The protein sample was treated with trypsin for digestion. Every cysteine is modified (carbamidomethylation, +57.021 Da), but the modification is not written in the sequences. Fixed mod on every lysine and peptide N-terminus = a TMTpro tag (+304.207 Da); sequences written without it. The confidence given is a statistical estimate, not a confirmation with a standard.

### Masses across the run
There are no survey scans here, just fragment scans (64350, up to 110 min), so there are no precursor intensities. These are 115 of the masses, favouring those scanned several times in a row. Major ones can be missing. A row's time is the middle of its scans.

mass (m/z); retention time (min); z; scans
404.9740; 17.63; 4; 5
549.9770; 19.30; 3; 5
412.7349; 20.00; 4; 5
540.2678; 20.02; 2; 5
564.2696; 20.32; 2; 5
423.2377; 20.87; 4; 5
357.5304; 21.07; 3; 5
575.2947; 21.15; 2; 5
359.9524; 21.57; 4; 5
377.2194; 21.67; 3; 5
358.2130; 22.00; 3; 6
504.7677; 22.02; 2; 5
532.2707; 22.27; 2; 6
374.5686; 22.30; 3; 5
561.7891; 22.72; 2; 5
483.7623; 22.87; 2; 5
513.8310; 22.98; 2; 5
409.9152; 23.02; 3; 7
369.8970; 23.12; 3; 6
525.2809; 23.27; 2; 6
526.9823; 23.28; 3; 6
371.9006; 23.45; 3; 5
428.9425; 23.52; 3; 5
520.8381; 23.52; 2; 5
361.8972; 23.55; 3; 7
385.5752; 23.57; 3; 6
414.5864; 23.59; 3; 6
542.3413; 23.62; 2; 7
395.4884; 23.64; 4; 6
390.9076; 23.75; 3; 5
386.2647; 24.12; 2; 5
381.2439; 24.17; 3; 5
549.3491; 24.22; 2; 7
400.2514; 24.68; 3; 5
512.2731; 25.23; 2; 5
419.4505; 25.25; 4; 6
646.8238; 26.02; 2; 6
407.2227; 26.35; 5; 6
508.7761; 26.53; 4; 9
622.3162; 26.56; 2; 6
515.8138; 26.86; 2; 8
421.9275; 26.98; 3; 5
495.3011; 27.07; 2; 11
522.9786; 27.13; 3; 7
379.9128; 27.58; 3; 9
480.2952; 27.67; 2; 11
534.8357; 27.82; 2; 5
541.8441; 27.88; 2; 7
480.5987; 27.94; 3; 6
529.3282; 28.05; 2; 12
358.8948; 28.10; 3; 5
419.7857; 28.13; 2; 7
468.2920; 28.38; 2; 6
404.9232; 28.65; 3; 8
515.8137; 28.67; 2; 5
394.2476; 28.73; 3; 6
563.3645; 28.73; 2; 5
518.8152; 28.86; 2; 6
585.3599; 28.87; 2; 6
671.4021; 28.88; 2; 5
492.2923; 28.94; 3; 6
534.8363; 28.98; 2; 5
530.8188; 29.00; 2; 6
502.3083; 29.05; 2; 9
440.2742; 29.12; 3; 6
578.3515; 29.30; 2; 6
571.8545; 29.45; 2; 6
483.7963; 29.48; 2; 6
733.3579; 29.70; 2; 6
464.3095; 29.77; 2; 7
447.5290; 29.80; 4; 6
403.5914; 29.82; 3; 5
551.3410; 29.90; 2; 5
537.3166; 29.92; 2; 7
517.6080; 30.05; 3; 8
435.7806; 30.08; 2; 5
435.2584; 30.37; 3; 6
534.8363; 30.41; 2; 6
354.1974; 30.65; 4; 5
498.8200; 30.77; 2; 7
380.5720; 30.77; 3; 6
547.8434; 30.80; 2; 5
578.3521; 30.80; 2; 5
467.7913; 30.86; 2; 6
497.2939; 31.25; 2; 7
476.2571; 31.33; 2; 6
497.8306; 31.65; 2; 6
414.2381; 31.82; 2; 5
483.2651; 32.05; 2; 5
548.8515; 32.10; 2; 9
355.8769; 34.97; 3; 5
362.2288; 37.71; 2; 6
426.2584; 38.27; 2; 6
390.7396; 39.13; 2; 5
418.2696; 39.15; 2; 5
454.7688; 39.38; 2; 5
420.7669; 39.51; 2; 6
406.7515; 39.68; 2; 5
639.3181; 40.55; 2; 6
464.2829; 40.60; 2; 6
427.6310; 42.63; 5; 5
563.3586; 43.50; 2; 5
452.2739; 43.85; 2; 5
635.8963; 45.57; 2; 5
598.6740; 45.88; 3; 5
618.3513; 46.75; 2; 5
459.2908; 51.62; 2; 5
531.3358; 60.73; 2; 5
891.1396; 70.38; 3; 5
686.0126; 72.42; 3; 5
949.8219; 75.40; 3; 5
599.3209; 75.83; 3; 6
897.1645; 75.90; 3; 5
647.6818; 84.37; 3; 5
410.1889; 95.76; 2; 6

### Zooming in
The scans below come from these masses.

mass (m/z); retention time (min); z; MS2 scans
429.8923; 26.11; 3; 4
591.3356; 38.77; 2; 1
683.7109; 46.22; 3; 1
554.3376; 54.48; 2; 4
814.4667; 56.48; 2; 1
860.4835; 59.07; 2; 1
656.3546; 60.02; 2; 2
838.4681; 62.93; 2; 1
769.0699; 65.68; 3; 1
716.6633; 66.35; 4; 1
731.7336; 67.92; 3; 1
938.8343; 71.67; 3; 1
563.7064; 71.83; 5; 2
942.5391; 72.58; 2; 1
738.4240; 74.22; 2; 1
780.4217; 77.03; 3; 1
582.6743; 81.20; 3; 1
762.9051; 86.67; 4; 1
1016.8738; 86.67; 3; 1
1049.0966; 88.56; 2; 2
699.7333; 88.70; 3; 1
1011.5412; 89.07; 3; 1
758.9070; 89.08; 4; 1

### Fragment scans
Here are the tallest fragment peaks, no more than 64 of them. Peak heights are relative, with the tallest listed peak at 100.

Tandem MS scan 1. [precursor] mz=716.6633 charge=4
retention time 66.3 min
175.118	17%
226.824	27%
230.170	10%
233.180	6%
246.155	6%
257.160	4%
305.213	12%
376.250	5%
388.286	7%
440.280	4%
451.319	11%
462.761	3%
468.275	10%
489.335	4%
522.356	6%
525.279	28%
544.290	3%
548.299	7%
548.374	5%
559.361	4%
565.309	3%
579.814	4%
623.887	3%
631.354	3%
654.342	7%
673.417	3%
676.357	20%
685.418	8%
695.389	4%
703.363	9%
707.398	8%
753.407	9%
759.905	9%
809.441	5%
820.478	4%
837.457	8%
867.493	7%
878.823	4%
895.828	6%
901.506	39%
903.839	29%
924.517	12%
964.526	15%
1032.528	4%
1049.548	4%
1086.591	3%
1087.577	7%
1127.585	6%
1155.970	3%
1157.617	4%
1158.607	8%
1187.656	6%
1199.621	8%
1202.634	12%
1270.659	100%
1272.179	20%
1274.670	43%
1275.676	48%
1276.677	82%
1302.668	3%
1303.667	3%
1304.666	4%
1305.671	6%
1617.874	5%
ID: LSGRSEDQVELVEKYAK [very high]
Fragment assignments:
175.118	17% = none
226.824	27% = none
230.170	10% = none
233.180	6% = none
246.155	6% = none
257.160	4% = none
305.213	12% = cleaved tag
376.250	5% = none
388.286	7% = none
440.280	4% = none
451.319	11% = y(1)
462.761	3% = none
468.275	10% = none
489.335	4% = none
522.356	6% = y(2)
525.279	28% = b(7)++
544.290	3% = none
548.299	7% = none
548.374	5% = none
559.361	4% = y(4)++
565.309	3% = none
579.814	4% = none
623.887	3% = y(5)++
631.354	3% = none
654.342	7% = none
673.417	3% = y(6)++
676.357	20% = none
685.418	8% = y(3)
695.389	4% = none
703.363	9% = b(10)++
707.398	8% = none
753.407	9% = none
759.905	9% = b(11)++
809.441	5% = b(12)++
820.478	4% = none
837.457	8% = none
867.493	7% = none
878.823	4% = none
895.828	6% = none
901.506	39% = none
903.839	29% = none
924.517	12% = none
964.526	15% = none
1032.528	4% = b(7)-NH3
1049.548	4% = b(7)
1086.591	3% = none
1087.577	7% = none
1127.585	6% = none
1155.970	3% = none
1157.617	4% = none
1158.607	8% = none
1187.656	6% = none
1199.621	8% = none
1202.634	12% = none
1270.659	100% = none
1272.179	20% = none
1274.670	43% = none
1275.676	48% = none
1276.677	82% = b(9)
1302.668	3% = none
1303.667	3% = none
1304.666	4% = none
1305.671	6% = none
1617.874	5% = b(12)
Probable second peptide in the scan: YGEVIGYAVR (2+, m/z 715.90): y(1) 175.118; y(5) 565.309; b(3) 654.342; b(4) 753.407; b(8) 1157.617

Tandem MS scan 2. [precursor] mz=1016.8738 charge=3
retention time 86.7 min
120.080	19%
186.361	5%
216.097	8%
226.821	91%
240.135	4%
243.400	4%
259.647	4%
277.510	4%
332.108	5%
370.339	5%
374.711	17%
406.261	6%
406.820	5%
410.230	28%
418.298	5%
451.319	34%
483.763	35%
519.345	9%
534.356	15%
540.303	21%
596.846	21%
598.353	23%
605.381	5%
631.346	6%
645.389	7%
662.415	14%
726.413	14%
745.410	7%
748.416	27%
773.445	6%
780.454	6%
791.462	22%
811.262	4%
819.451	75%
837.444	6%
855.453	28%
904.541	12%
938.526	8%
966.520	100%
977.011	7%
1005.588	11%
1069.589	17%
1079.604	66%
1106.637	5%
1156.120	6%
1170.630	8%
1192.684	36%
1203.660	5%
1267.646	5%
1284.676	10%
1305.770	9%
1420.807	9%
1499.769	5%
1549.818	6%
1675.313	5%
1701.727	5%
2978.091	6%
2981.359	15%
ID: TLNDAFIILDESQNTTIEQM[Oxidation]K [very high]
Fragment assignments:
120.080	19% = immonium F
186.361	5% = none
216.097	8% = int(SQ)
226.821	91% = none
240.135	4% = none
243.400	4% = none
259.647	4% = none
277.510	4% = none
332.108	5% = int(DES)
370.339	5% = none
374.711	17% = none
406.261	6% = b(1)
406.820	5% = none
410.230	28% = none
418.298	5% = none
451.319	34% = y(1)
483.763	35% = none
519.345	9% = b(2)
534.356	15% = y(2)-CH4SO
540.303	21% = none
596.846	21% = none
598.353	23% = y(2)
605.381	5% = none
631.346	6% = none
645.389	7% = none
662.415	14% = y(3)-CH4SO
726.413	14% = y(3)
745.410	7% = none
748.416	27% = b(4)
773.445	6% = none
780.454	6% = none
791.462	22% = a(5)
811.262	4% = none
819.451	75% = b(5)
837.444	6% = y(4)-H2O
855.453	28% = y(4)
904.541	12% = y(5)-CH4SO
938.526	8% = a(6)
966.520	100% = b(6)
977.011	7% = none
1005.588	11% = y(6)-CH4SO
1069.589	17% = y(6)
1079.604	66% = b(7)
1106.637	5% = y(7)-CH4SO
1156.120	6% = none
1170.630	8% = y(7)
1192.684	36% = b(8)
1203.660	5% = none
1267.646	5% = y(8)-NH3
1284.676	10% = y(8)
1305.770	9% = b(9)
1420.807	9% = b(10)
1499.769	5% = y(10)
1549.818	6% = none
1675.313	5% = none
1701.727	5% = none
2978.091	6% = none
2981.359	15% = none

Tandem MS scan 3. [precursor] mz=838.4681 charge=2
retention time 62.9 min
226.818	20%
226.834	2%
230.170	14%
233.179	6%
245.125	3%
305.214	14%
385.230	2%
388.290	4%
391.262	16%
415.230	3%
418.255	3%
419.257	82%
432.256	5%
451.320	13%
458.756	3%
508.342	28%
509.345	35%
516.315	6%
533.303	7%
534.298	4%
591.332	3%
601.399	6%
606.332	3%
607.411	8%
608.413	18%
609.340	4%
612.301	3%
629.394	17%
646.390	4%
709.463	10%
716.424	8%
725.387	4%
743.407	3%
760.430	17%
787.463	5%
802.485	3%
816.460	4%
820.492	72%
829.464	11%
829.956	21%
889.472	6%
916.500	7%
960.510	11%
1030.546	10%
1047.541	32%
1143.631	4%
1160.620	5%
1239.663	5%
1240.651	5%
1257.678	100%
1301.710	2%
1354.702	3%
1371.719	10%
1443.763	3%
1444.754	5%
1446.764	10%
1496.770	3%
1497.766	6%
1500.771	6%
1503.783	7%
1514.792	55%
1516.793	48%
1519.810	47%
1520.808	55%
ID: NPISAENITGLSR [very high]
Fragment assignments:
226.818	20% = none
226.834	2% = none
230.170	14% = none
233.179	6% = none
245.125	3% = y(2)-NH3
305.214	14% = cleaved tag
385.230	2% = none
388.290	4% = none
391.262	16% = a(1)
415.230	3% = y(4)-NH3
418.255	3% = none
419.257	82% = b(1)
432.256	5% = y(4)
451.320	13% = none
458.756	3% = none
508.342	28% = none
509.345	35% = none
516.315	6% = none
533.303	7% = y(5)
534.298	4% = none
591.332	3% = none
601.399	6% = a(3)
606.332	3% = none
607.411	8% = none
608.413	18% = none
609.340	4% = none
612.301	3% = int(PISAEN)
629.394	17% = b(3)
646.390	4% = y(6)
709.463	10% = none
716.424	8% = b(4)
725.387	4% = none
743.407	3% = y(7)-NH3
760.430	17% = y(7)
787.463	5% = b(5)
802.485	3% = none
816.460	4% = none
820.492	72% = none
829.464	11% = p-H2O++
829.956	21% = p-NH3++
889.472	6% = y(8)
916.500	7% = b(6)
960.510	11% = y(9)
1030.546	10% = b(7)
1047.541	32% = y(10)
1143.631	4% = b(8)
1160.620	5% = y(11)
1239.663	5% = y(12)-H2O
1240.651	5% = y(12)-NH3
1257.678	100% = y(12)
1301.710	2% = b(10)
1354.702	3% = none
1371.719	10% = none
1443.763	3% = none
1444.754	5% = none
1446.764	10% = none
1496.770	3% = none
1497.766	6% = none
1500.771	6% = none
1503.783	7% = none
1514.792	55% = none
1516.793	48% = none
1519.810	47% = none
1520.808	55% = none

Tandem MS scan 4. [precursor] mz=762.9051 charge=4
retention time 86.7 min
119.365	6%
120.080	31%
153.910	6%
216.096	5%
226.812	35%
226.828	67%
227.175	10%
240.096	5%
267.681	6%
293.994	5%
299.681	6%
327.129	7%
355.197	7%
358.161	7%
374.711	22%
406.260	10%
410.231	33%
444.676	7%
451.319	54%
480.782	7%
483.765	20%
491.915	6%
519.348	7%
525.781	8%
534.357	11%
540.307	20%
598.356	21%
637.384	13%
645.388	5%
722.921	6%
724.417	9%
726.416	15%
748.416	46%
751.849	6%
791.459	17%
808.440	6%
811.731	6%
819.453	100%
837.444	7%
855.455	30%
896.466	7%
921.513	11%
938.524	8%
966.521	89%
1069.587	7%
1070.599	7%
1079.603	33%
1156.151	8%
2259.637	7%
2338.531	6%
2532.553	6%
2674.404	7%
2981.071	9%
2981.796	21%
The same neutral mass as scan 2, at another charge and at about the same time. Recurring here: that scan's b(5), b(6), b(7), y(1), y(2), y(3), y(4) and y(6).
ID: TLNDAFIILDESQNTTIEQM[Oxidation]K [very high]
Fragment assignments:
119.365	6% = none
120.080	31% = immonium F
153.910	6% = none
216.096	5% = int(SQ)
226.812	35% = none
226.828	67% = none
227.175	10% = int(II)
240.096	5% = none
267.681	6% = y(2)-CH4SO++
293.994	5% = none
299.681	6% = y(2)++
327.129	7% = none
355.197	7% = y(3)-NH3++
358.161	7% = int(LDE)
374.711	22% = none
406.260	10% = b(1)
410.231	33% = none
444.676	7% = none
451.319	54% = y(1)
480.782	7% = none
483.765	20% = none
491.915	6% = none
519.348	7% = b(2)
525.781	8% = none
534.357	11% = y(2)-CH4SO
540.307	20% = none
598.356	21% = y(2)
637.384	13% = none
645.388	5% = none
722.921	6% = none
724.417	9% = none
726.416	15% = y(3)
748.416	46% = b(4)
751.849	6% = none
791.459	17% = a(5)
808.440	6% = none
811.731	6% = none
819.453	100% = b(5)
837.444	7% = y(4)-H2O
855.455	30% = y(4)
896.466	7% = none
921.513	11% = none
938.524	8% = a(6)
966.521	89% = b(6)
1069.587	7% = y(6)
1070.599	7% = y(6) isotope
1079.603	33% = b(7)
1156.151	8% = none
2259.637	7% = none
2338.531	6% = none
2532.553	6% = none
2674.404	7% = none
2981.071	9% = none
2981.796	21% = none

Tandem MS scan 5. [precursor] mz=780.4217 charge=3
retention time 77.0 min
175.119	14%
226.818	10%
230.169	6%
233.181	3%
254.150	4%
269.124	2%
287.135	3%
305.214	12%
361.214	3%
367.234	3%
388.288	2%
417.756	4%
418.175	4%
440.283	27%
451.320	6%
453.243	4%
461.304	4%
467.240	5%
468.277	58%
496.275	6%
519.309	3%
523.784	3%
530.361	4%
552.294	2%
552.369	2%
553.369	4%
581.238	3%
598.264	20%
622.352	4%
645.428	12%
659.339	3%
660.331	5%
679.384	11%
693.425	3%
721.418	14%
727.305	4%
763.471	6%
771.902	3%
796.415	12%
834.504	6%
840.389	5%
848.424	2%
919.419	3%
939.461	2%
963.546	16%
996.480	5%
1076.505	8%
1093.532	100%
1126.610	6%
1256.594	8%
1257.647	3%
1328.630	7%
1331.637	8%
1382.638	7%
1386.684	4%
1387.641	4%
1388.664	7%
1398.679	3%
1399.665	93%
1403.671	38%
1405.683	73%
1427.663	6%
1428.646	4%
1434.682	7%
ID: VDYNHLGTDIFDPKP [high]
Fragment assignments:
175.119	14% = none
226.818	10% = none
230.169	6% = none
233.181	3% = none
254.150	4% = none
269.124	2% = none
287.135	3% = none
305.214	12% = cleaved tag
361.214	3% = none
367.234	3% = none
388.288	2% = none
417.756	4% = none
418.175	4% = none
440.283	27% = none
451.320	6% = none
453.243	4% = none
461.304	4% = none
467.240	5% = b(5)++
468.277	58% = none
496.275	6% = none
519.309	3% = b(2)
523.784	3% = b(6)++
530.361	4% = y(2)-H2O
552.294	2% = b(7)++
552.369	2% = none
553.369	4% = none
581.238	3% = none
598.264	20% = none
622.352	4% = none
645.428	12% = y(3)
659.339	3% = none
660.331	5% = b(9)++
679.384	11% = none
693.425	3% = none
721.418	14% = none
727.305	4% = none
763.471	6% = none
771.902	3% = none
796.415	12% = b(4)
834.504	6% = none
840.389	5% = none
848.424	2% = none
919.419	3% = none
939.461	2% = none
963.546	16% = none
996.480	5% = none
1076.505	8% = none
1093.532	100% = none
1126.610	6% = none
1256.594	8% = none
1257.647	3% = none
1328.630	7% = none
1331.637	8% = none
1382.638	7% = none
1386.684	4% = none
1387.641	4% = none
1388.664	7% = none
1398.679	3% = none
1399.665	93% = none
1403.671	38% = none
1405.683	73% = none
1427.663	6% = none
1428.646	4% = none
1434.682	7% = none
Probable second peptide in the scan: YPGVLEYMER (2+, m/z 780.91): y(1) 175.119; y(4) 598.264; b(3) 622.352; b(4) 721.418; y(5) 727.305; b(5) 834.504; y(6) 840.389; y(7) 939.461; b(6) 963.546; y(8) 996.480; y(9) 1093.532; b(7) 1126.610; b(8) 1257.647; b(9) 1386.684

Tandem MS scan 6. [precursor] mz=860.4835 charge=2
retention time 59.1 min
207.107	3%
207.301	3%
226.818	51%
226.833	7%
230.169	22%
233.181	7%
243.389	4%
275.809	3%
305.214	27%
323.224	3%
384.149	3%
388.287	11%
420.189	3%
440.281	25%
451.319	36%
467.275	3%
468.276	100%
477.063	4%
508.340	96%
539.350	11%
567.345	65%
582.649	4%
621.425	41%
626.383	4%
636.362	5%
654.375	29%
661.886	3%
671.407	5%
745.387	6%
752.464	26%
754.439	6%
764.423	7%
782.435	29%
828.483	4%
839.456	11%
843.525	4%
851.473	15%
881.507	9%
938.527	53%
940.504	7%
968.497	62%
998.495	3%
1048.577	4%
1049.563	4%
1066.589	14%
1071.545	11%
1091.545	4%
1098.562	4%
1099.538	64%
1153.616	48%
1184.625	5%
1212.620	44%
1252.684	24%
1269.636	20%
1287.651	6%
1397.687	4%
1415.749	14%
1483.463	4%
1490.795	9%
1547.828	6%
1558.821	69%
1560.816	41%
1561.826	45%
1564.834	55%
ID: YVSQGEMIGK [very high]
Fragment assignments:
207.107	3% = none
207.301	3% = none
226.818	51% = none
226.833	7% = none
230.169	22% = none
233.181	7% = none
243.389	4% = none
275.809	3% = none
305.214	27% = cleaved tag
323.224	3% = none
384.149	3% = none
388.287	11% = none
420.189	3% = none
440.281	25% = a(1)
451.319	36% = y(1)
467.275	3% = none
468.276	100% = b(1)
477.063	4% = none
508.340	96% = y(2)
539.350	11% = a(2)
567.345	65% = b(2)
582.649	4% = none
621.425	41% = y(3)
626.383	4% = a(3)
636.362	5% = b(3)-H2O
654.375	29% = b(3)
661.886	3% = none
671.407	5% = none
745.387	6% = none
752.464	26% = y(4)
754.439	6% = a(4)
764.423	7% = b(4)-H2O
782.435	29% = b(4)
828.483	4% = none
839.456	11% = b(5)
843.525	4% = none
851.473	15% = p-H2O++
881.507	9% = y(5)
938.527	53% = y(6)
940.504	7% = a(6)
968.497	62% = b(6)
998.495	3% = none
1048.577	4% = y(7)-H2O
1049.563	4% = y(7)-NH3
1066.589	14% = y(7)
1071.545	11% = a(7)
1091.545	4% = none
1098.562	4% = none
1099.538	64% = b(7)
1153.616	48% = y(8)
1184.625	5% = a(8)
1212.620	44% = b(8)
1252.684	24% = y(9)
1269.636	20% = b(9)
1287.651	6% = none
1397.687	4% = none
1415.749	14% = none
1483.463	4% = none
1490.795	9% = none
1547.828	6% = none
1558.821	69% = none
1560.816	41% = none
1561.826	45% = none
1564.834	55% = none

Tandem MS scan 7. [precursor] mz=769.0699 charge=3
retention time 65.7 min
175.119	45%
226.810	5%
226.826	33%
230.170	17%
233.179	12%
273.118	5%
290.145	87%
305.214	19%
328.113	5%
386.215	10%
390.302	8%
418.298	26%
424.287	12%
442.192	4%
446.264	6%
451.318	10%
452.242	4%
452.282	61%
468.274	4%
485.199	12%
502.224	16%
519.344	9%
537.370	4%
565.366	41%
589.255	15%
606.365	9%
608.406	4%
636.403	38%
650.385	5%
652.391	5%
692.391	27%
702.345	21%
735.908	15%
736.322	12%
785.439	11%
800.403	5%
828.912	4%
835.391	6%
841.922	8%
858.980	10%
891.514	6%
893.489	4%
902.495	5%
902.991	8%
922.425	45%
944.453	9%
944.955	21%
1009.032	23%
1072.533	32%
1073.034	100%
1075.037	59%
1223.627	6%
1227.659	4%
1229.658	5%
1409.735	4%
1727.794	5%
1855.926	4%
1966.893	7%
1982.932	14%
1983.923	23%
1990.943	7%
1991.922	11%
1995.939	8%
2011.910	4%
ID: LTMEKGDSVFSPDDR [very high]
Fragment assignments:
175.119	45% = y(1)
226.810	5% = none
226.826	33% = none
230.170	17% = none
233.179	12% = none
273.118	5% = y(2)-NH3
290.145	87% = y(2)
305.214	19% = cleaved tag
328.113	5% = int(PDD)
386.215	10% = none
390.302	8% = a(1)
418.298	26% = b(1)
424.287	12% = none
442.192	4% = none
446.264	6% = none
451.318	10% = none
452.242	4% = none
452.282	61% = none
468.274	4% = none
485.199	12% = y(4)-NH3
502.224	16% = y(4)
519.344	9% = b(2)
537.370	4% = none
565.366	41% = none
589.255	15% = y(5)
606.365	9% = b(5)++
608.406	4% = none
636.403	38% = none
650.385	5% = b(3)
652.391	5% = none
692.391	27% = b(7)++
702.345	21% = none
735.908	15% = b(8)++
736.322	12% = y(6)
785.439	11% = b(9)++
800.403	5% = none
828.912	4% = none
835.391	6% = y(7)
841.922	8% = none
858.980	10% = b(10)++
891.514	6% = none
893.489	4% = b(11)-H2O++
902.495	5% = b(11)++
902.991	8% = b(11)++ isotope
922.425	45% = y(8)
944.453	9% = y(14)++
944.955	21% = none
1009.032	23% = none
1072.533	32% = none
1073.034	100% = none
1075.037	59% = none
1223.627	6% = none
1227.659	4% = none
1229.658	5% = none
1409.735	4% = none
1727.794	5% = none
1855.926	4% = none
1966.893	7% = none
1982.932	14% = none
1983.923	23% = none
1990.943	7% = none
1991.922	11% = none
1995.939	8% = none
2011.910	4% = none

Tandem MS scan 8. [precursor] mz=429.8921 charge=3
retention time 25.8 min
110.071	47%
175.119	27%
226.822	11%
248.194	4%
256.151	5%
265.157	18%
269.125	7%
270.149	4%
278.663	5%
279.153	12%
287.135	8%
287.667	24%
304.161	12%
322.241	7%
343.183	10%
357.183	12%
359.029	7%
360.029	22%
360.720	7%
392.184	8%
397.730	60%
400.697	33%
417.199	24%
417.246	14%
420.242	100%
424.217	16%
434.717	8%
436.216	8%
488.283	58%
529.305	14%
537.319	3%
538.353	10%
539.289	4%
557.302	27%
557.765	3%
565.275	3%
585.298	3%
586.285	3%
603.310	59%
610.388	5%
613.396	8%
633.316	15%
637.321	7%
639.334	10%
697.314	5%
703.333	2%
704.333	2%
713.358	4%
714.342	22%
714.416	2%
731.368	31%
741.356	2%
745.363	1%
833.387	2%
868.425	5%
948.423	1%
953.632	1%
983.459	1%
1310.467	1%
ID: DHQDALER [very high]
Fragment assignments:
110.071	47% = immonium H
175.119	27% = y(1)
226.822	11% = none
248.194	4% = none
256.151	5% = none
265.157	18% = none
269.125	7% = none
270.149	4% = b(2)-H2O++
278.663	5% = none
279.153	12% = b(2)++
287.135	8% = y(2)-NH3
287.667	24% = none
304.161	12% = y(2)
322.241	7% = none
343.183	10% = b(3)++
357.183	12% = y(6)-H2O++
359.029	7% = none
360.029	22% = none
360.720	7% = none
392.184	8% = b(4)-NH3++
397.730	60% = none
400.697	33% = b(4)++
417.199	24% = none
417.246	14% = y(3)
420.242	100% = b(1)
424.217	16% = p-NH3+++
434.717	8% = y(7)++
436.216	8% = b(5)++
488.283	58% = y(4)
529.305	14% = a(2)
537.319	3% = none
538.353	10% = none
539.289	4% = b(2)-H2O
557.302	27% = b(2)
557.765	3% = none
565.275	3% = none
585.298	3% = y(5)-H2O
586.285	3% = y(5)-NH3
603.310	59% = y(5)
610.388	5% = none
613.396	8% = none
633.316	15% = none
637.321	7% = none
639.334	10% = none
697.314	5% = none
703.333	2% = none
704.333	2% = none
713.358	4% = y(6)-H2O
714.342	22% = y(6)-NH3
714.416	2% = none
731.368	31% = y(6)
741.356	2% = none
745.363	1% = none
833.387	2% = none
868.425	5% = y(7)
948.423	1% = none
953.632	1% = none
983.459	1% = none
1310.467	1% = none

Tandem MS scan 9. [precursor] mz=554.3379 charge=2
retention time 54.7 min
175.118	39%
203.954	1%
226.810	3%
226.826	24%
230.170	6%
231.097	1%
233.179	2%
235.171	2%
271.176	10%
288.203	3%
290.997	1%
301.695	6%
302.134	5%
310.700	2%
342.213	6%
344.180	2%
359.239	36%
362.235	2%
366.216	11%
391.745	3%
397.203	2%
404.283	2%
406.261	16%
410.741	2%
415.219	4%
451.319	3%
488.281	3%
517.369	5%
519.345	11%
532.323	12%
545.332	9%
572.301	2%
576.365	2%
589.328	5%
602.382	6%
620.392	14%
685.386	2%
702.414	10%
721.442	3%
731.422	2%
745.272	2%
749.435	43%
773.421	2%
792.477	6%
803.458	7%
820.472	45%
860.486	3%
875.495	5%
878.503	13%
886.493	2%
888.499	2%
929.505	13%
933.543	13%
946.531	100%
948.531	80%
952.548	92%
ID: TLTEALR [very high]
Fragment assignments:
175.118	39% = y(1)
203.954	1% = none
226.810	3% = none
226.826	24% = none
230.170	6% = none
231.097	1% = none
233.179	2% = none
235.171	2% = none
271.176	10% = y(2)-NH3
288.203	3% = y(2)
290.997	1% = none
301.695	6% = none
302.134	5% = int(TEA)
310.700	2% = none
342.213	6% = y(3)-NH3
344.180	2% = int(LTE)
359.239	36% = y(3)
362.235	2% = none
366.216	11% = none
391.745	3% = none
397.203	2% = none
404.283	2% = none
406.261	16% = b(1)
410.741	2% = none
415.219	4% = int(LTEA)
451.319	3% = none
488.281	3% = y(4)
517.369	5% = none
519.345	11% = b(2)
532.323	12% = none
545.332	9% = p-H2O++
572.301	2% = y(5)-NH3
576.365	2% = none
589.328	5% = y(5)
602.382	6% = b(3)-H2O
620.392	14% = b(3)
685.386	2% = y(6)-NH3
702.414	10% = y(6)
721.442	3% = a(4)
731.422	2% = b(4)-H2O
745.272	2% = none
749.435	43% = b(4)
773.421	2% = none
792.477	6% = a(5)
803.458	7% = none
820.472	45% = b(5)
860.486	3% = none
875.495	5% = none
878.503	13% = none
886.493	2% = none
888.499	2% = none
929.505	13% = none
933.543	13% = none
946.531	100% = none
948.531	80% = none
952.548	92% = none

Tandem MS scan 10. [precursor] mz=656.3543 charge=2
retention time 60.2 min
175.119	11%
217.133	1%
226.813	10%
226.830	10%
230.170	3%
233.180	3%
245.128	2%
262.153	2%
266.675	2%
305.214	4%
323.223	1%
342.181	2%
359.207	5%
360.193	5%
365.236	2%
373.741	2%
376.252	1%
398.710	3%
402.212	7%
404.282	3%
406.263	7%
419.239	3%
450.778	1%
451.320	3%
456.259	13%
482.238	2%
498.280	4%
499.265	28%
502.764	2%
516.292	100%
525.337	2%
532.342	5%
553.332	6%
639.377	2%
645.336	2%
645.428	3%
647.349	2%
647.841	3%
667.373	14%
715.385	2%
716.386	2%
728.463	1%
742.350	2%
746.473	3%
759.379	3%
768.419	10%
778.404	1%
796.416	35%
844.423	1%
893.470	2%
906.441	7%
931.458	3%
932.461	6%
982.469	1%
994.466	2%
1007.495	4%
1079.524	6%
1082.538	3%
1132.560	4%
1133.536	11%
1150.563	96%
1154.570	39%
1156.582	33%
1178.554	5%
ID: TFNEPPFR [very high]
Fragment assignments:
175.119	11% = y(1)
217.133	1% = int(PF-CO)
226.813	10% = none
226.830	10% = none
230.170	3% = none
233.180	3% = none
245.128	2% = int(PF)
262.153	2% = none
266.675	2% = none
305.214	4% = cleaved tag
323.223	1% = none
342.181	2% = int(PPF)
359.207	5% = none
360.193	5% = none
365.236	2% = none
373.741	2% = none
376.252	1% = none
398.710	3% = none
402.212	7% = y(3)-NH3
404.282	3% = none
406.263	7% = b(1)
419.239	3% = y(3)
450.778	1% = none
451.320	3% = none
456.259	13% = none
482.238	2% = none
498.280	4% = y(4)-H2O
499.265	28% = y(4)-NH3
502.764	2% = none
516.292	100% = y(4)
525.337	2% = a(2)
532.342	5% = none
553.332	6% = b(2)
639.377	2% = a(3)
645.336	2% = y(5)
645.428	3% = none
647.349	2% = p-H2O++
647.841	3% = p-NH3++
667.373	14% = b(3)
715.385	2% = none
716.386	2% = none
728.463	1% = none
742.350	2% = y(6)-NH3
746.473	3% = none
759.379	3% = y(6)
768.419	10% = a(4)
778.404	1% = b(4)-H2O
796.416	35% = b(4)
844.423	1% = none
893.470	2% = b(5)
906.441	7% = y(7)
931.458	3% = none
932.461	6% = none
982.469	1% = none
994.466	2% = none
1007.495	4% = none
1079.524	6% = none
1082.538	3% = none
1132.560	4% = none
1133.536	11% = none
1150.563	96% = none
1154.570	39% = none
1156.582	33% = none
1178.554	5% = none

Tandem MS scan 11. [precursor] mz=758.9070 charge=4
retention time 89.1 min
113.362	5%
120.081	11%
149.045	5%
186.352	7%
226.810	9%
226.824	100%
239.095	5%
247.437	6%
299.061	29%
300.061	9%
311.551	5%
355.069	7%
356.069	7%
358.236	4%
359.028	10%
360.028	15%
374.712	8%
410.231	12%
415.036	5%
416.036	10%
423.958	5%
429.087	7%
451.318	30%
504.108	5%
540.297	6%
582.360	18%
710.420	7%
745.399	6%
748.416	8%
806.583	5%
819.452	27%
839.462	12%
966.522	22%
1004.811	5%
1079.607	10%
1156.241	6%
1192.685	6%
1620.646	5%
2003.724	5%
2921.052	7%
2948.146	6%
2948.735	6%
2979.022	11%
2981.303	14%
Against scan 4, the neutral mass is about 15.99 Da lighter. Shared peaks include scan 4's b(4), b(5), b(6), b(7) and y(1). Shifted by that mass: that scan's y(2) to 582.360, y(3) to 710.420, y(4) to 839.462.
ID: TLNDAFIILDESQNTTIEQMK [high]
Fragment assignments:
113.362	5% = none
120.081	11% = immonium F
149.045	5% = none
186.352	7% = none
226.810	9% = none
226.824	100% = none
239.095	5% = none
247.437	6% = none
299.061	29% = none
300.061	9% = none
311.551	5% = none
355.069	7% = none
356.069	7% = none
358.236	4% = none
359.028	10% = none
360.028	15% = none
374.712	8% = none
410.231	12% = none
415.036	5% = none
416.036	10% = none
423.958	5% = none
429.087	7% = none
451.318	30% = y(1)
504.108	5% = none
540.297	6% = none
582.360	18% = y(2)
710.420	7% = y(3)
745.399	6% = none
748.416	8% = b(4)
806.583	5% = none
819.452	27% = b(5)
839.462	12% = y(4)
966.522	22% = b(6)
1004.811	5% = none
1079.607	10% = b(7)
1156.241	6% = none
1192.685	6% = b(8)
1620.646	5% = none
2003.724	5% = none
2921.052	7% = none
2948.146	6% = none
2948.735	6% = none
2979.022	11% = none
2981.303	14% = none

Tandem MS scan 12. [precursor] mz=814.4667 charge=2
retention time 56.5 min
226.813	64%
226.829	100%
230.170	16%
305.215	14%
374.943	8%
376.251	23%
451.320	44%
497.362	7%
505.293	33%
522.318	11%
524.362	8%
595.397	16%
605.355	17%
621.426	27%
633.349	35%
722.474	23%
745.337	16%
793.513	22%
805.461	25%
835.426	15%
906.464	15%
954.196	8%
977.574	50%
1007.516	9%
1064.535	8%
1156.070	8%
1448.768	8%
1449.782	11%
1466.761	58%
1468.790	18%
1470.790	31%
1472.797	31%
ID: AEQW[Oxidation]ATGLK [high]
Fragment assignments:
226.813	64% = none
226.829	100% = none
230.170	16% = none
305.215	14% = cleaved tag
374.943	8% = none
376.251	23% = b(1)
451.320	44% = y(1)
497.362	7% = none
505.293	33% = b(2)
522.318	11% = none
524.362	8% = none
595.397	16% = none
605.355	17% = a(3)
621.426	27% = y(3)
633.349	35% = b(3)
722.474	23% = y(4)
745.337	16% = none
793.513	22% = y(5)
805.461	25% = p-H2O++
835.426	15% = b(4)
906.464	15% = b(5)
954.196	8% = none
977.574	50% = y(6)-H2O
1007.516	9% = b(6)
1064.535	8% = b(7)
1156.070	8% = none
1448.768	8% = none
1449.782	11% = none
1466.761	58% = none
1468.790	18% = none
1470.790	31% = none
1472.797	31% = none

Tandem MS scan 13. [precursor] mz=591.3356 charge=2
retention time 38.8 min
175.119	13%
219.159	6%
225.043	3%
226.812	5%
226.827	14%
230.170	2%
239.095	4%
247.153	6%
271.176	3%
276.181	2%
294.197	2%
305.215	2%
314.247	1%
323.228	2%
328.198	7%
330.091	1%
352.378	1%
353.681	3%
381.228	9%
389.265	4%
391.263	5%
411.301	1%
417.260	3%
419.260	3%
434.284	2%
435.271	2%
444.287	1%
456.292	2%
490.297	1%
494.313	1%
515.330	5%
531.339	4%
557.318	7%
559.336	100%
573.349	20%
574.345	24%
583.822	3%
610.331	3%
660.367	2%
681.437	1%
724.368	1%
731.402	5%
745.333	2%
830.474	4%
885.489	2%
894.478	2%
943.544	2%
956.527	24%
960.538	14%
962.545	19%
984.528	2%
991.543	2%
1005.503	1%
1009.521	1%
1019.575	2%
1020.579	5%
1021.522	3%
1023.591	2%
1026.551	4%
ID: NASM[Oxidation]AVLR [high]
Fragment assignments:
175.119	13% = y(1)
219.159	6% = none
225.043	3% = none
226.812	5% = none
226.827	14% = none
230.170	2% = none
239.095	4% = none
247.153	6% = none
271.176	3% = y(2)-NH3
276.181	2% = none
294.197	2% = none
305.215	2% = cleaved tag
314.247	1% = none
323.228	2% = none
328.198	7% = none
330.091	1% = none
352.378	1% = none
353.681	3% = none
381.228	9% = none
389.265	4% = none
391.263	5% = a(1)
411.301	1% = none
417.260	3% = none
419.260	3% = b(1)
434.284	2% = none
435.271	2% = none
444.287	1% = none
456.292	2% = none
490.297	1% = b(2)
494.313	1% = none
515.330	5% = none
531.339	4% = none
557.318	7% = none
559.336	100% = p-CH4SO++
573.349	20% = none
574.345	24% = none
583.822	3% = none
610.331	3% = none
660.367	2% = b(4)-CH4SO
681.437	1% = none
724.368	1% = b(4)
731.402	5% = b(5)-CH4SO
745.333	2% = none
830.474	4% = b(6)-CH4SO
885.489	2% = none
894.478	2% = b(6)
943.544	2% = none
956.527	24% = none
960.538	14% = none
962.545	19% = none
984.528	2% = none
991.543	2% = none
1005.503	1% = none
1009.521	1% = none
1019.575	2% = none
1020.579	5% = none
1021.522	3% = none
1023.591	2% = none
1026.551	4% = none

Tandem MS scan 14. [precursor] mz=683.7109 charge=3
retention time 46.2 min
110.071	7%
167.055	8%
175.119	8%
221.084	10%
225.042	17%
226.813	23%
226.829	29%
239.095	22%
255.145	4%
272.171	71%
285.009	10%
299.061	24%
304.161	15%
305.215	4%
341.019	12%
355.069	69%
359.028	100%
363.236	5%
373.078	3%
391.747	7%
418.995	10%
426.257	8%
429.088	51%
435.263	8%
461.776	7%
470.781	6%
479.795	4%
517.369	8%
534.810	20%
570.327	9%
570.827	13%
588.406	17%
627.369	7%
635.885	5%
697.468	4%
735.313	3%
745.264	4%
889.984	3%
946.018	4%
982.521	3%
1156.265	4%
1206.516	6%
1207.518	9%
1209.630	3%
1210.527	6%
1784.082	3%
ID: IVAHGSAQALQANPDPR [very high]
Fragment assignments:
110.071	7% = immonium H
167.055	8% = none
175.119	8% = y(1)
221.084	10% = none
225.042	17% = none
226.813	23% = none
226.829	29% = none
239.095	22% = none
255.145	4% = y(2)-NH3
272.171	71% = y(2)
285.009	10% = none
299.061	24% = none
304.161	15% = none
305.215	4% = cleaved tag
341.019	12% = none
355.069	69% = none
359.028	100% = none
363.236	5% = b(4)++
373.078	3% = none
391.747	7% = b(5)++
418.995	10% = none
426.257	8% = b(6)-H2O++
429.088	51% = none
435.263	8% = b(6)++
461.776	7% = b(7)-H2O++
470.781	6% = b(7)++
479.795	4% = none
517.369	8% = b(2)
534.810	20% = b(8)++
570.327	9% = b(9)++
570.827	13% = none
588.406	17% = b(3)
627.369	7% = none
635.885	5% = none
697.468	4% = none
735.313	3% = none
745.264	4% = none
889.984	3% = none
946.018	4% = none
982.521	3% = none
1156.265	4% = none
1206.516	6% = none
1207.518	9% = none
1209.630	3% = none
1210.527	6% = none
1784.082	3% = none

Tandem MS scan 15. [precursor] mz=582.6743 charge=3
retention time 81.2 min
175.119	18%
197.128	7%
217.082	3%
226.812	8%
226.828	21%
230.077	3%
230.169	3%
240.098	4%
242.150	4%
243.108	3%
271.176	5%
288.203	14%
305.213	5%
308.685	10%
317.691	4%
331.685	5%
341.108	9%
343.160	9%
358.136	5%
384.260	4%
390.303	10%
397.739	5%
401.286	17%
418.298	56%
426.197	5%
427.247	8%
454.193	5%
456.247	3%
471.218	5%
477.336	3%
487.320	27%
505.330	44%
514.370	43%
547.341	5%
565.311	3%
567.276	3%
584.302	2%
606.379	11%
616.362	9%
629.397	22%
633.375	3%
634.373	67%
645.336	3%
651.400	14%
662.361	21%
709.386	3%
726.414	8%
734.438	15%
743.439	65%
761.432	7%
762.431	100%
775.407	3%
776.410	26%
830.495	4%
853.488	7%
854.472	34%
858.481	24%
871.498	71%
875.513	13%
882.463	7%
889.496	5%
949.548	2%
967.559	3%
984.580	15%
ID: LSEQIQNDLLLR [very high]
Fragment assignments:
175.119	18% = y(1)
197.128	7% = none
217.082	3% = int(SE)
226.812	8% = none
226.828	21% = none
230.077	3% = int(ND)
230.169	3% = none
240.098	4% = none
242.150	4% = int(QI)
243.108	3% = int(QN)
271.176	5% = y(2)-NH3
288.203	14% = y(2)
305.213	5% = cleaved tag
308.685	10% = none
317.691	4% = none
331.685	5% = none
341.108	9% = none
343.160	9% = int(NDL)
358.136	5% = int(QND)
384.260	4% = y(3)-NH3
390.303	10% = a(1)
397.739	5% = none
401.286	17% = y(3)
418.298	56% = b(1)
426.197	5% = none
427.247	8% = y(7)-H2O++
454.193	5% = none
456.247	3% = int(NDLL)
471.218	5% = int(IQND)
477.336	3% = a(2)
487.320	27% = b(2)-H2O
505.330	44% = b(2)
514.370	43% = y(4)
547.341	5% = none
565.311	3% = none
567.276	3% = none
584.302	2% = none
606.379	11% = a(3)
616.362	9% = b(3)-H2O
629.397	22% = y(5)
633.375	3% = none
634.373	67% = b(3)
645.336	3% = none
651.400	14% = none
662.361	21% = none
709.386	3% = none
726.414	8% = y(6)-NH3
734.438	15% = a(4)
743.439	65% = y(6)
761.432	7% = none
762.431	100% = b(4)
775.407	3% = none
776.410	26% = none
830.495	4% = none
853.488	7% = y(7)-H2O
854.472	34% = y(7)-NH3
858.481	24% = b(5)-NH3
871.498	71% = y(7)
875.513	13% = b(5)
882.463	7% = none
889.496	5% = none
949.548	2% = none
967.559	3% = y(8)-NH3
984.580	15% = y(8)
Probable second peptide in the scan: LENDIPVPGSVFR (3+, m/z 583.00): b(2) 547.341; y(5) 565.311; y(6) 662.361; y(7) 761.432; b(4) 776.410; b(5) 889.496

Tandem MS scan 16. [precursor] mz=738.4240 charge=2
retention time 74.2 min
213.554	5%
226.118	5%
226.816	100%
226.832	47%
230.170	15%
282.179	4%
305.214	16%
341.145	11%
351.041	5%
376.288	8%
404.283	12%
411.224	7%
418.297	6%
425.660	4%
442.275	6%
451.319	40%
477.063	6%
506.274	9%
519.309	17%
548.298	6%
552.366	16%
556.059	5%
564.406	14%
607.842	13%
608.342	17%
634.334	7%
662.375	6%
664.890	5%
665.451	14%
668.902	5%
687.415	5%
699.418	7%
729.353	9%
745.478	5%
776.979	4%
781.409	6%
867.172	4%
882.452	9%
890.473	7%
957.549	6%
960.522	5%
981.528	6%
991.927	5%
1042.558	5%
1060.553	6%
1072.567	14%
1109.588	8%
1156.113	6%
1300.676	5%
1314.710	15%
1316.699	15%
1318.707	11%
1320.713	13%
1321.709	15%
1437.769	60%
ID: VN[Deamidated]DFMLK [very high]
Fragment assignments:
213.554	5% = none
226.118	5% = none
226.816	100% = none
226.832	47% = none
230.170	15% = none
282.179	4% = none
305.214	16% = cleaved tag
341.145	11% = none
351.041	5% = none
376.288	8% = a(1)
404.283	12% = b(1)
411.224	7% = none
418.297	6% = none
425.660	4% = none
442.275	6% = none
451.319	40% = y(1)
477.063	6% = none
506.274	9% = none
519.309	17% = b(2)
548.298	6% = none
552.366	16% = none
556.059	5% = none
564.406	14% = y(2)
607.842	13% = none
608.342	17% = none
634.334	7% = b(3)
662.375	6% = none
664.890	5% = none
665.451	14% = none
668.902	5% = none
687.415	5% = none
699.418	7% = none
729.353	9% = none
745.478	5% = none
776.979	4% = none
781.409	6% = b(4)
867.172	4% = none
882.452	9% = none
890.473	7% = none
957.549	6% = y(5)
960.522	5% = none
981.528	6% = none
991.927	5% = none
1042.558	5% = none
1060.553	6% = none
1072.567	14% = y(6)
1109.588	8% = none
1156.113	6% = none
1300.676	5% = none
1314.710	15% = none
1316.699	15% = none
1318.707	11% = none
1320.713	13% = none
1321.709	15% = none
1437.769	60% = none

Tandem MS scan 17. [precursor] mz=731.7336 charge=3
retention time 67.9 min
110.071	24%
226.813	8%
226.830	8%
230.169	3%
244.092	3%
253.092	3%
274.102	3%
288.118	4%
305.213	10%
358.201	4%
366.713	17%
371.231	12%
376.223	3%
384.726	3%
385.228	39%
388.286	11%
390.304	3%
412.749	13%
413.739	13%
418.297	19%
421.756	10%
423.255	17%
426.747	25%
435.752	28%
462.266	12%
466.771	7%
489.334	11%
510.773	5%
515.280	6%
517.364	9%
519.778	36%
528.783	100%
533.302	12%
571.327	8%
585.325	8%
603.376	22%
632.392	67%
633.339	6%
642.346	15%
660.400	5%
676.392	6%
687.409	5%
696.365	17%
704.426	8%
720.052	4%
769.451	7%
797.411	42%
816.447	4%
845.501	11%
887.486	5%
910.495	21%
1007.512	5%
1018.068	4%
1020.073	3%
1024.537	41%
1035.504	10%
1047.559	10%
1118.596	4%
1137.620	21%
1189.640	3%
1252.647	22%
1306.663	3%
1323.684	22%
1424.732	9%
ID: IVDHTADINLTYSSIAR [very high]
Fragment assignments:
110.071	24% = immonium H
226.813	8% = none
226.830	8% = none
230.169	3% = none
244.092	3% = none
253.092	3% = int(DH)
274.102	3% = none
288.118	4% = int(TAD)
305.213	10% = cleaved tag
358.201	4% = none
366.713	17% = none
371.231	12% = none
376.223	3% = b(4)-H2O++
384.726	3% = none
385.228	39% = b(4)++
388.286	11% = none
390.304	3% = a(1)
412.749	13% = none
413.739	13% = none
418.297	19% = b(1)
421.756	10% = none
423.255	17% = none
426.747	25% = b(5)-H2O++
435.752	28% = b(5)++
462.266	12% = b(6)-H2O++
466.771	7% = none
489.334	11% = none
510.773	5% = none
515.280	6% = none
517.364	9% = b(2)
519.778	36% = b(7)-H2O++
528.783	100% = b(7)++
533.302	12% = y(5)
571.327	8% = none
585.325	8% = b(8)++
603.376	22% = none
632.392	67% = b(3)
633.339	6% = b(9)-H2O++
642.346	15% = b(9)++
660.400	5% = none
676.392	6% = none
687.409	5% = none
696.365	17% = y(6)
704.426	8% = none
720.052	4% = none
769.451	7% = b(4)
797.411	42% = y(7)
816.447	4% = none
845.501	11% = none
887.486	5% = none
910.495	21% = y(8)
1007.512	5% = y(9)-NH3
1018.068	4% = none
1020.073	3% = none
1024.537	41% = y(9)
1035.504	10% = none
1047.559	10% = none
1118.596	4% = none
1137.620	21% = y(10)
1189.640	3% = none
1252.647	22% = y(11)
1306.663	3% = y(12)-NH3
1323.684	22% = y(12)
1424.732	9% = y(13)

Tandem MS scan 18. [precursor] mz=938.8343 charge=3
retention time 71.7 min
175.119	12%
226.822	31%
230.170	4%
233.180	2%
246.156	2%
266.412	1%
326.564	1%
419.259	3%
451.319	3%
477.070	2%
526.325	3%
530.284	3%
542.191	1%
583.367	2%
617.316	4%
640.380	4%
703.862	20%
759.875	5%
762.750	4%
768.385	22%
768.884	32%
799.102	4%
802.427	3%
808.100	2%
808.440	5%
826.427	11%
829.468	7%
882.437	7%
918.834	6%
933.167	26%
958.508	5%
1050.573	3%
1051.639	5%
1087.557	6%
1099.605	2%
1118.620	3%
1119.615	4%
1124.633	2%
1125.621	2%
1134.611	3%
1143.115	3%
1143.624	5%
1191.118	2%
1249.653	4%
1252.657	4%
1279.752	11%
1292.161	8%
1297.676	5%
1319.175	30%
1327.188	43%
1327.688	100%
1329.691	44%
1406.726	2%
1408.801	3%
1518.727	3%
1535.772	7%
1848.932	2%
ID: NKAELDEYREELVSHFAR [very high]
Fragment assignments:
175.119	12% = y(1)
226.822	31% = none
230.170	4% = none
233.180	2% = none
246.156	2% = y(2)
266.412	1% = none
326.564	1% = none
419.259	3% = b(1)
451.319	3% = none
477.070	2% = none
526.325	3% = b(4)++
530.284	3% = y(4)
542.191	1% = none
583.367	2% = none
617.316	4% = y(5)
640.380	4% = b(6)++
703.862	20% = y(11)++
759.875	5% = y(12)-NH3++
762.750	4% = none
768.385	22% = y(12)++
768.884	32% = y(12)++ isotope
799.102	4% = none
802.427	3% = none
808.100	2% = none
808.440	5% = none
826.427	11% = none
829.468	7% = y(7)
882.437	7% = y(14)++
918.834	6% = none
933.167	26% = p-NH3+++
958.508	5% = y(8)
1050.573	3% = none
1051.639	5% = b(4)
1087.557	6% = y(9)
1099.605	2% = b(13)++
1118.620	3% = none
1119.615	4% = none
1124.633	2% = none
1125.621	2% = none
1134.611	3% = b(14)-NH3++
1143.115	3% = b(14)++
1143.624	5% = b(14)++ isotope
1191.118	2% = none
1249.653	4% = none
1252.657	4% = none
1279.752	11% = b(6)
1292.161	8% = none
1297.676	5% = none
1319.175	30% = none
1327.188	43% = none
1327.688	100% = none
1329.691	44% = none
1406.726	2% = y(11)
1408.801	3% = b(7)
1518.727	3% = y(12)-NH3
1535.772	7% = y(12)
1848.932	2% = none

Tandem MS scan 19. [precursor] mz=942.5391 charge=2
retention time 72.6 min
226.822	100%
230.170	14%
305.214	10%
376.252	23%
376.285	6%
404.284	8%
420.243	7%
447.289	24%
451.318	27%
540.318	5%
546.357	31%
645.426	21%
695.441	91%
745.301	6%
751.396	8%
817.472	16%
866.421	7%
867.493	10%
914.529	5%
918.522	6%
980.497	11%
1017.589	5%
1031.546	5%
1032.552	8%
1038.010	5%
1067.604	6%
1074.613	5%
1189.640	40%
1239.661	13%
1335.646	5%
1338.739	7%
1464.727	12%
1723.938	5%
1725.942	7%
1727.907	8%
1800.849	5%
ID: AAVVGDTVGDPFK [very high]
Fragment assignments:
226.822	100% = none
230.170	14% = none
305.214	10% = cleaved tag
376.252	23% = b(1)
376.285	6% = none
404.284	8% = none
420.243	7% = none
447.289	24% = b(2)
451.318	27% = y(1)
540.318	5% = none
546.357	31% = b(3)
645.426	21% = b(4)
695.441	91% = y(3)
745.301	6% = none
751.396	8% = none
817.472	16% = b(6)
866.421	7% = none
867.493	10% = y(5)
914.529	5% = none
918.522	6% = b(7)
980.497	11% = none
1017.589	5% = b(8)
1031.546	5% = none
1032.552	8% = none
1038.010	5% = none
1067.604	6% = y(7)
1074.613	5% = b(9)
1189.640	40% = b(10)
1239.661	13% = y(9)
1335.646	5% = none
1338.739	7% = none
1464.727	12% = none
1723.938	5% = none
1725.942	7% = none
1727.907	8% = none
1800.849	5% = none

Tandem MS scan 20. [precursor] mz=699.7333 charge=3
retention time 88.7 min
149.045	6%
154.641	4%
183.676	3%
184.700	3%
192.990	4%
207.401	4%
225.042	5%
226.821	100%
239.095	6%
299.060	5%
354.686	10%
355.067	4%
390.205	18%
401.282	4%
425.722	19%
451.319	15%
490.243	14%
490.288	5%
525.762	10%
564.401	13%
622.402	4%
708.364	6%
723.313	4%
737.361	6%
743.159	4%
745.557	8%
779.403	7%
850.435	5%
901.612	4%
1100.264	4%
ID: SGMQAAEAVVDGLIK [high]
Fragment assignments:
149.045	6% = none
154.641	4% = none
183.676	3% = none
184.700	3% = none
192.990	4% = none
207.401	4% = none
225.042	5% = none
226.821	100% = none
239.095	6% = none
299.060	5% = none
354.686	10% = none
355.067	4% = none
390.205	18% = none
401.282	4% = none
425.722	19% = none
451.319	15% = y(1)
490.243	14% = none
490.288	5% = none
525.762	10% = none
564.401	13% = y(2)
622.402	4% = none
708.364	6% = b(4)
723.313	4% = none
737.361	6% = none
743.159	4% = none
745.557	8% = none
779.403	7% = b(5)
850.435	5% = b(6)
901.612	4% = none
1100.264	4% = none

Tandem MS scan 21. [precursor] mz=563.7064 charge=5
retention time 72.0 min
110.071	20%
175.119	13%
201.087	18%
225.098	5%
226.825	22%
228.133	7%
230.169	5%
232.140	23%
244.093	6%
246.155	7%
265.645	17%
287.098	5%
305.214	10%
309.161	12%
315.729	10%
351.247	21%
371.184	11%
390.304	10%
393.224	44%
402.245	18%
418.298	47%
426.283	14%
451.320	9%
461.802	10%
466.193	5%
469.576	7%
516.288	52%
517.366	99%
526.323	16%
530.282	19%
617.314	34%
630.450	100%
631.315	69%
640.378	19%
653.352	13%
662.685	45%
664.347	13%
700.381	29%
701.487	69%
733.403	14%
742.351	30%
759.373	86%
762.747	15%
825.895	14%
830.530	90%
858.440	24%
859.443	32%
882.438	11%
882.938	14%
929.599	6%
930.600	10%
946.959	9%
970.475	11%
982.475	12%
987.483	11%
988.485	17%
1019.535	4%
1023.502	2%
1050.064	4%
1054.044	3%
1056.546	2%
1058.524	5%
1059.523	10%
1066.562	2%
Same neutral mass as scan 18, at another charge and at about the same time. Recurring here: that scan's b(4)++, b(6)++, y(1), y(2), y(4), y(5) and y(14)++.
ID: NKAELDEYREELVSHFAR [very high]
Fragment assignments:
110.071	20% = immonium H
175.119	13% = y(1)
201.087	18% = none
225.098	5% = none
226.825	22% = none
228.133	7% = none
230.169	5% = none
232.140	23% = none
244.093	6% = none
246.155	7% = y(2)
265.645	17% = y(4)++
287.098	5% = none
305.214	10% = cleaved tag
309.161	12% = y(5)++
315.729	10% = none
351.247	21% = none
371.184	11% = none
390.304	10% = none
393.224	44% = y(3)
402.245	18% = none
418.298	47% = none
426.283	14% = b(2)++
451.320	9% = none
461.802	10% = b(3)++
466.193	5% = none
469.576	7% = y(11)+++
516.288	52% = none
517.366	99% = none
526.323	16% = b(4)++
530.282	19% = y(4)
617.314	34% = y(5)
630.450	100% = none
631.315	69% = none
640.378	19% = b(6)++
653.352	13% = none
662.685	45% = b(11)+++
664.347	13% = none
700.381	29% = b(12)+++
701.487	69% = none
733.403	14% = b(13)+++
742.351	30% = none
759.373	86% = y(12)-H2O++
762.747	15% = none
825.895	14% = y(13)++
830.530	90% = none
858.440	24% = none
859.443	32% = none
882.438	11% = y(14)++
882.938	14% = y(14)++ isotope
929.599	6% = none
930.600	10% = none
946.959	9% = y(15)++
970.475	11% = none
982.475	12% = y(16)++
987.483	11% = none
988.485	17% = none
1019.535	4% = none
1023.502	2% = none
1050.064	4% = b(12)++
1054.044	3% = none
1056.546	2% = none
1058.524	5% = none
1059.523	10% = none
1066.562	2% = none
Probable second peptide in the scan: IVLAEVQDNGIGR (3+, m/z 563.33): y(2) 232.140; y(4) 402.245; y(5) 516.288; b(2) 517.366; b(3) 630.450; y(6) 631.315; b(4) 701.487; b(5) 830.530; y(8) 858.440; b(6) 929.599; y(9) 987.483; y(10) 1058.524

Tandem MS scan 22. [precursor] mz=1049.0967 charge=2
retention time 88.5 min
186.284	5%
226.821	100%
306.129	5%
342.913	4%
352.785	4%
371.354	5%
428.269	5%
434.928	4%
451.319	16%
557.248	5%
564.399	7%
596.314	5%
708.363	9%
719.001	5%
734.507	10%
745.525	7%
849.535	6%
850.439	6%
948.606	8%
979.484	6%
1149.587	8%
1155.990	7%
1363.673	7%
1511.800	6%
Same neutral mass as scan 20, at another charge and at about the same time. Recurring here: scan 20's b(4), b(6), y(1) and y(2).
ID: SGMQAAEAVVDGLIK [very high]
Fragment assignments:
186.284	5% = none
226.821	100% = none
306.129	5% = none
342.913	4% = none
352.785	4% = none
371.354	5% = none
428.269	5% = none
434.928	4% = none
451.319	16% = y(1)
557.248	5% = none
564.399	7% = y(2)
596.314	5% = none
708.363	9% = b(4)
719.001	5% = none
734.507	10% = y(4)
745.525	7% = none
849.535	6% = y(5)
850.439	6% = b(6)
948.606	8% = y(6)
979.484	6% = b(7)
1149.587	8% = b(9)
1155.990	7% = none
1363.673	7% = b(11)
1511.800	6% = none

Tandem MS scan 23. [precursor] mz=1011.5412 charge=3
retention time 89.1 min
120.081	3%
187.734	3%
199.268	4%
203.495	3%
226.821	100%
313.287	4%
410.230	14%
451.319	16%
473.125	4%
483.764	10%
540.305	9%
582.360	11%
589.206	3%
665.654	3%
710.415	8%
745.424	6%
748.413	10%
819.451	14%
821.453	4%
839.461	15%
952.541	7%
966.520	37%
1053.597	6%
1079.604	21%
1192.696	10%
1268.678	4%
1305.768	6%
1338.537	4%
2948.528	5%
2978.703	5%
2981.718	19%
Same neutral mass as scan 11, at another charge and at about the same time. The peaks in common include that scan's b(5), b(6), b(7), b(8), y(1), y(2), y(3) and y(4).
ID: TLNDAFIILDESQNTTIEQMK [very high]
Fragment assignments:
120.081	3% = immonium F
187.734	3% = none
199.268	4% = none
203.495	3% = none
226.821	100% = none
313.287	4% = none
410.230	14% = none
451.319	16% = y(1)
473.125	4% = none
483.764	10% = none
540.305	9% = none
582.360	11% = y(2)
589.206	3% = none
665.654	3% = none
710.415	8% = y(3)
745.424	6% = none
748.413	10% = b(4)
819.451	14% = b(5)
821.453	4% = y(4)-H2O
839.461	15% = y(4)
952.541	7% = y(5)
966.520	37% = b(6)
1053.597	6% = y(6)
1079.604	21% = b(7)
1192.696	10% = b(8)
1268.678	4% = y(8)
1305.768	6% = b(9)
1338.537	4% = none
2948.528	5% = none
2978.703	5% = none
2981.718	19% = none

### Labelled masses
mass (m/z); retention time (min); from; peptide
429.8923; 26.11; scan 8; DHQDALER
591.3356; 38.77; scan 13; NASM[Oxidation]AVLR
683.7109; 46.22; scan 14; IVAHGSAQALQANPDPR
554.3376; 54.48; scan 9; TLTEALR
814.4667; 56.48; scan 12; AEQW[Oxidation]ATGLK
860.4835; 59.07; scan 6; YVSQGEMIGK
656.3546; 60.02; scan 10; TFNEPPFR
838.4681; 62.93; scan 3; NPISAENITGLSR
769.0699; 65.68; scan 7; LTMEKGDSVFSPDDR
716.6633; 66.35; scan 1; LSGRSEDQVELVEKYAK
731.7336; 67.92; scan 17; IVDHTADINLTYSSIAR
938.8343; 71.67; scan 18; NKAELDEYREELVSHFAR
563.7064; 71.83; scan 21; NKAELDEYREELVSHFAR
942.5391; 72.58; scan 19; AAVVGDTVGDPFK
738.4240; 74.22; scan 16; VN[Deamidated]DFMLK
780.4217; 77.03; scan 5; VDYNHLGTDIFDPKP
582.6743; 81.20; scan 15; LSEQIQNDLLLR
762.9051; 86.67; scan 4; TLNDAFIILDESQNTTIEQM[Oxidation]K
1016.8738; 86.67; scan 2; TLNDAFIILDESQNTTIEQM[Oxidation]K
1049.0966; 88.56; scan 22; SGMQAAEAVVDGLIK
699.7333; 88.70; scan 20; SGMQAAEAVVDGLIK
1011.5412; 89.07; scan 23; TLNDAFIILDESQNTTIEQMK
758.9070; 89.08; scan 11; TLNDAFIILDESQNTTIEQMK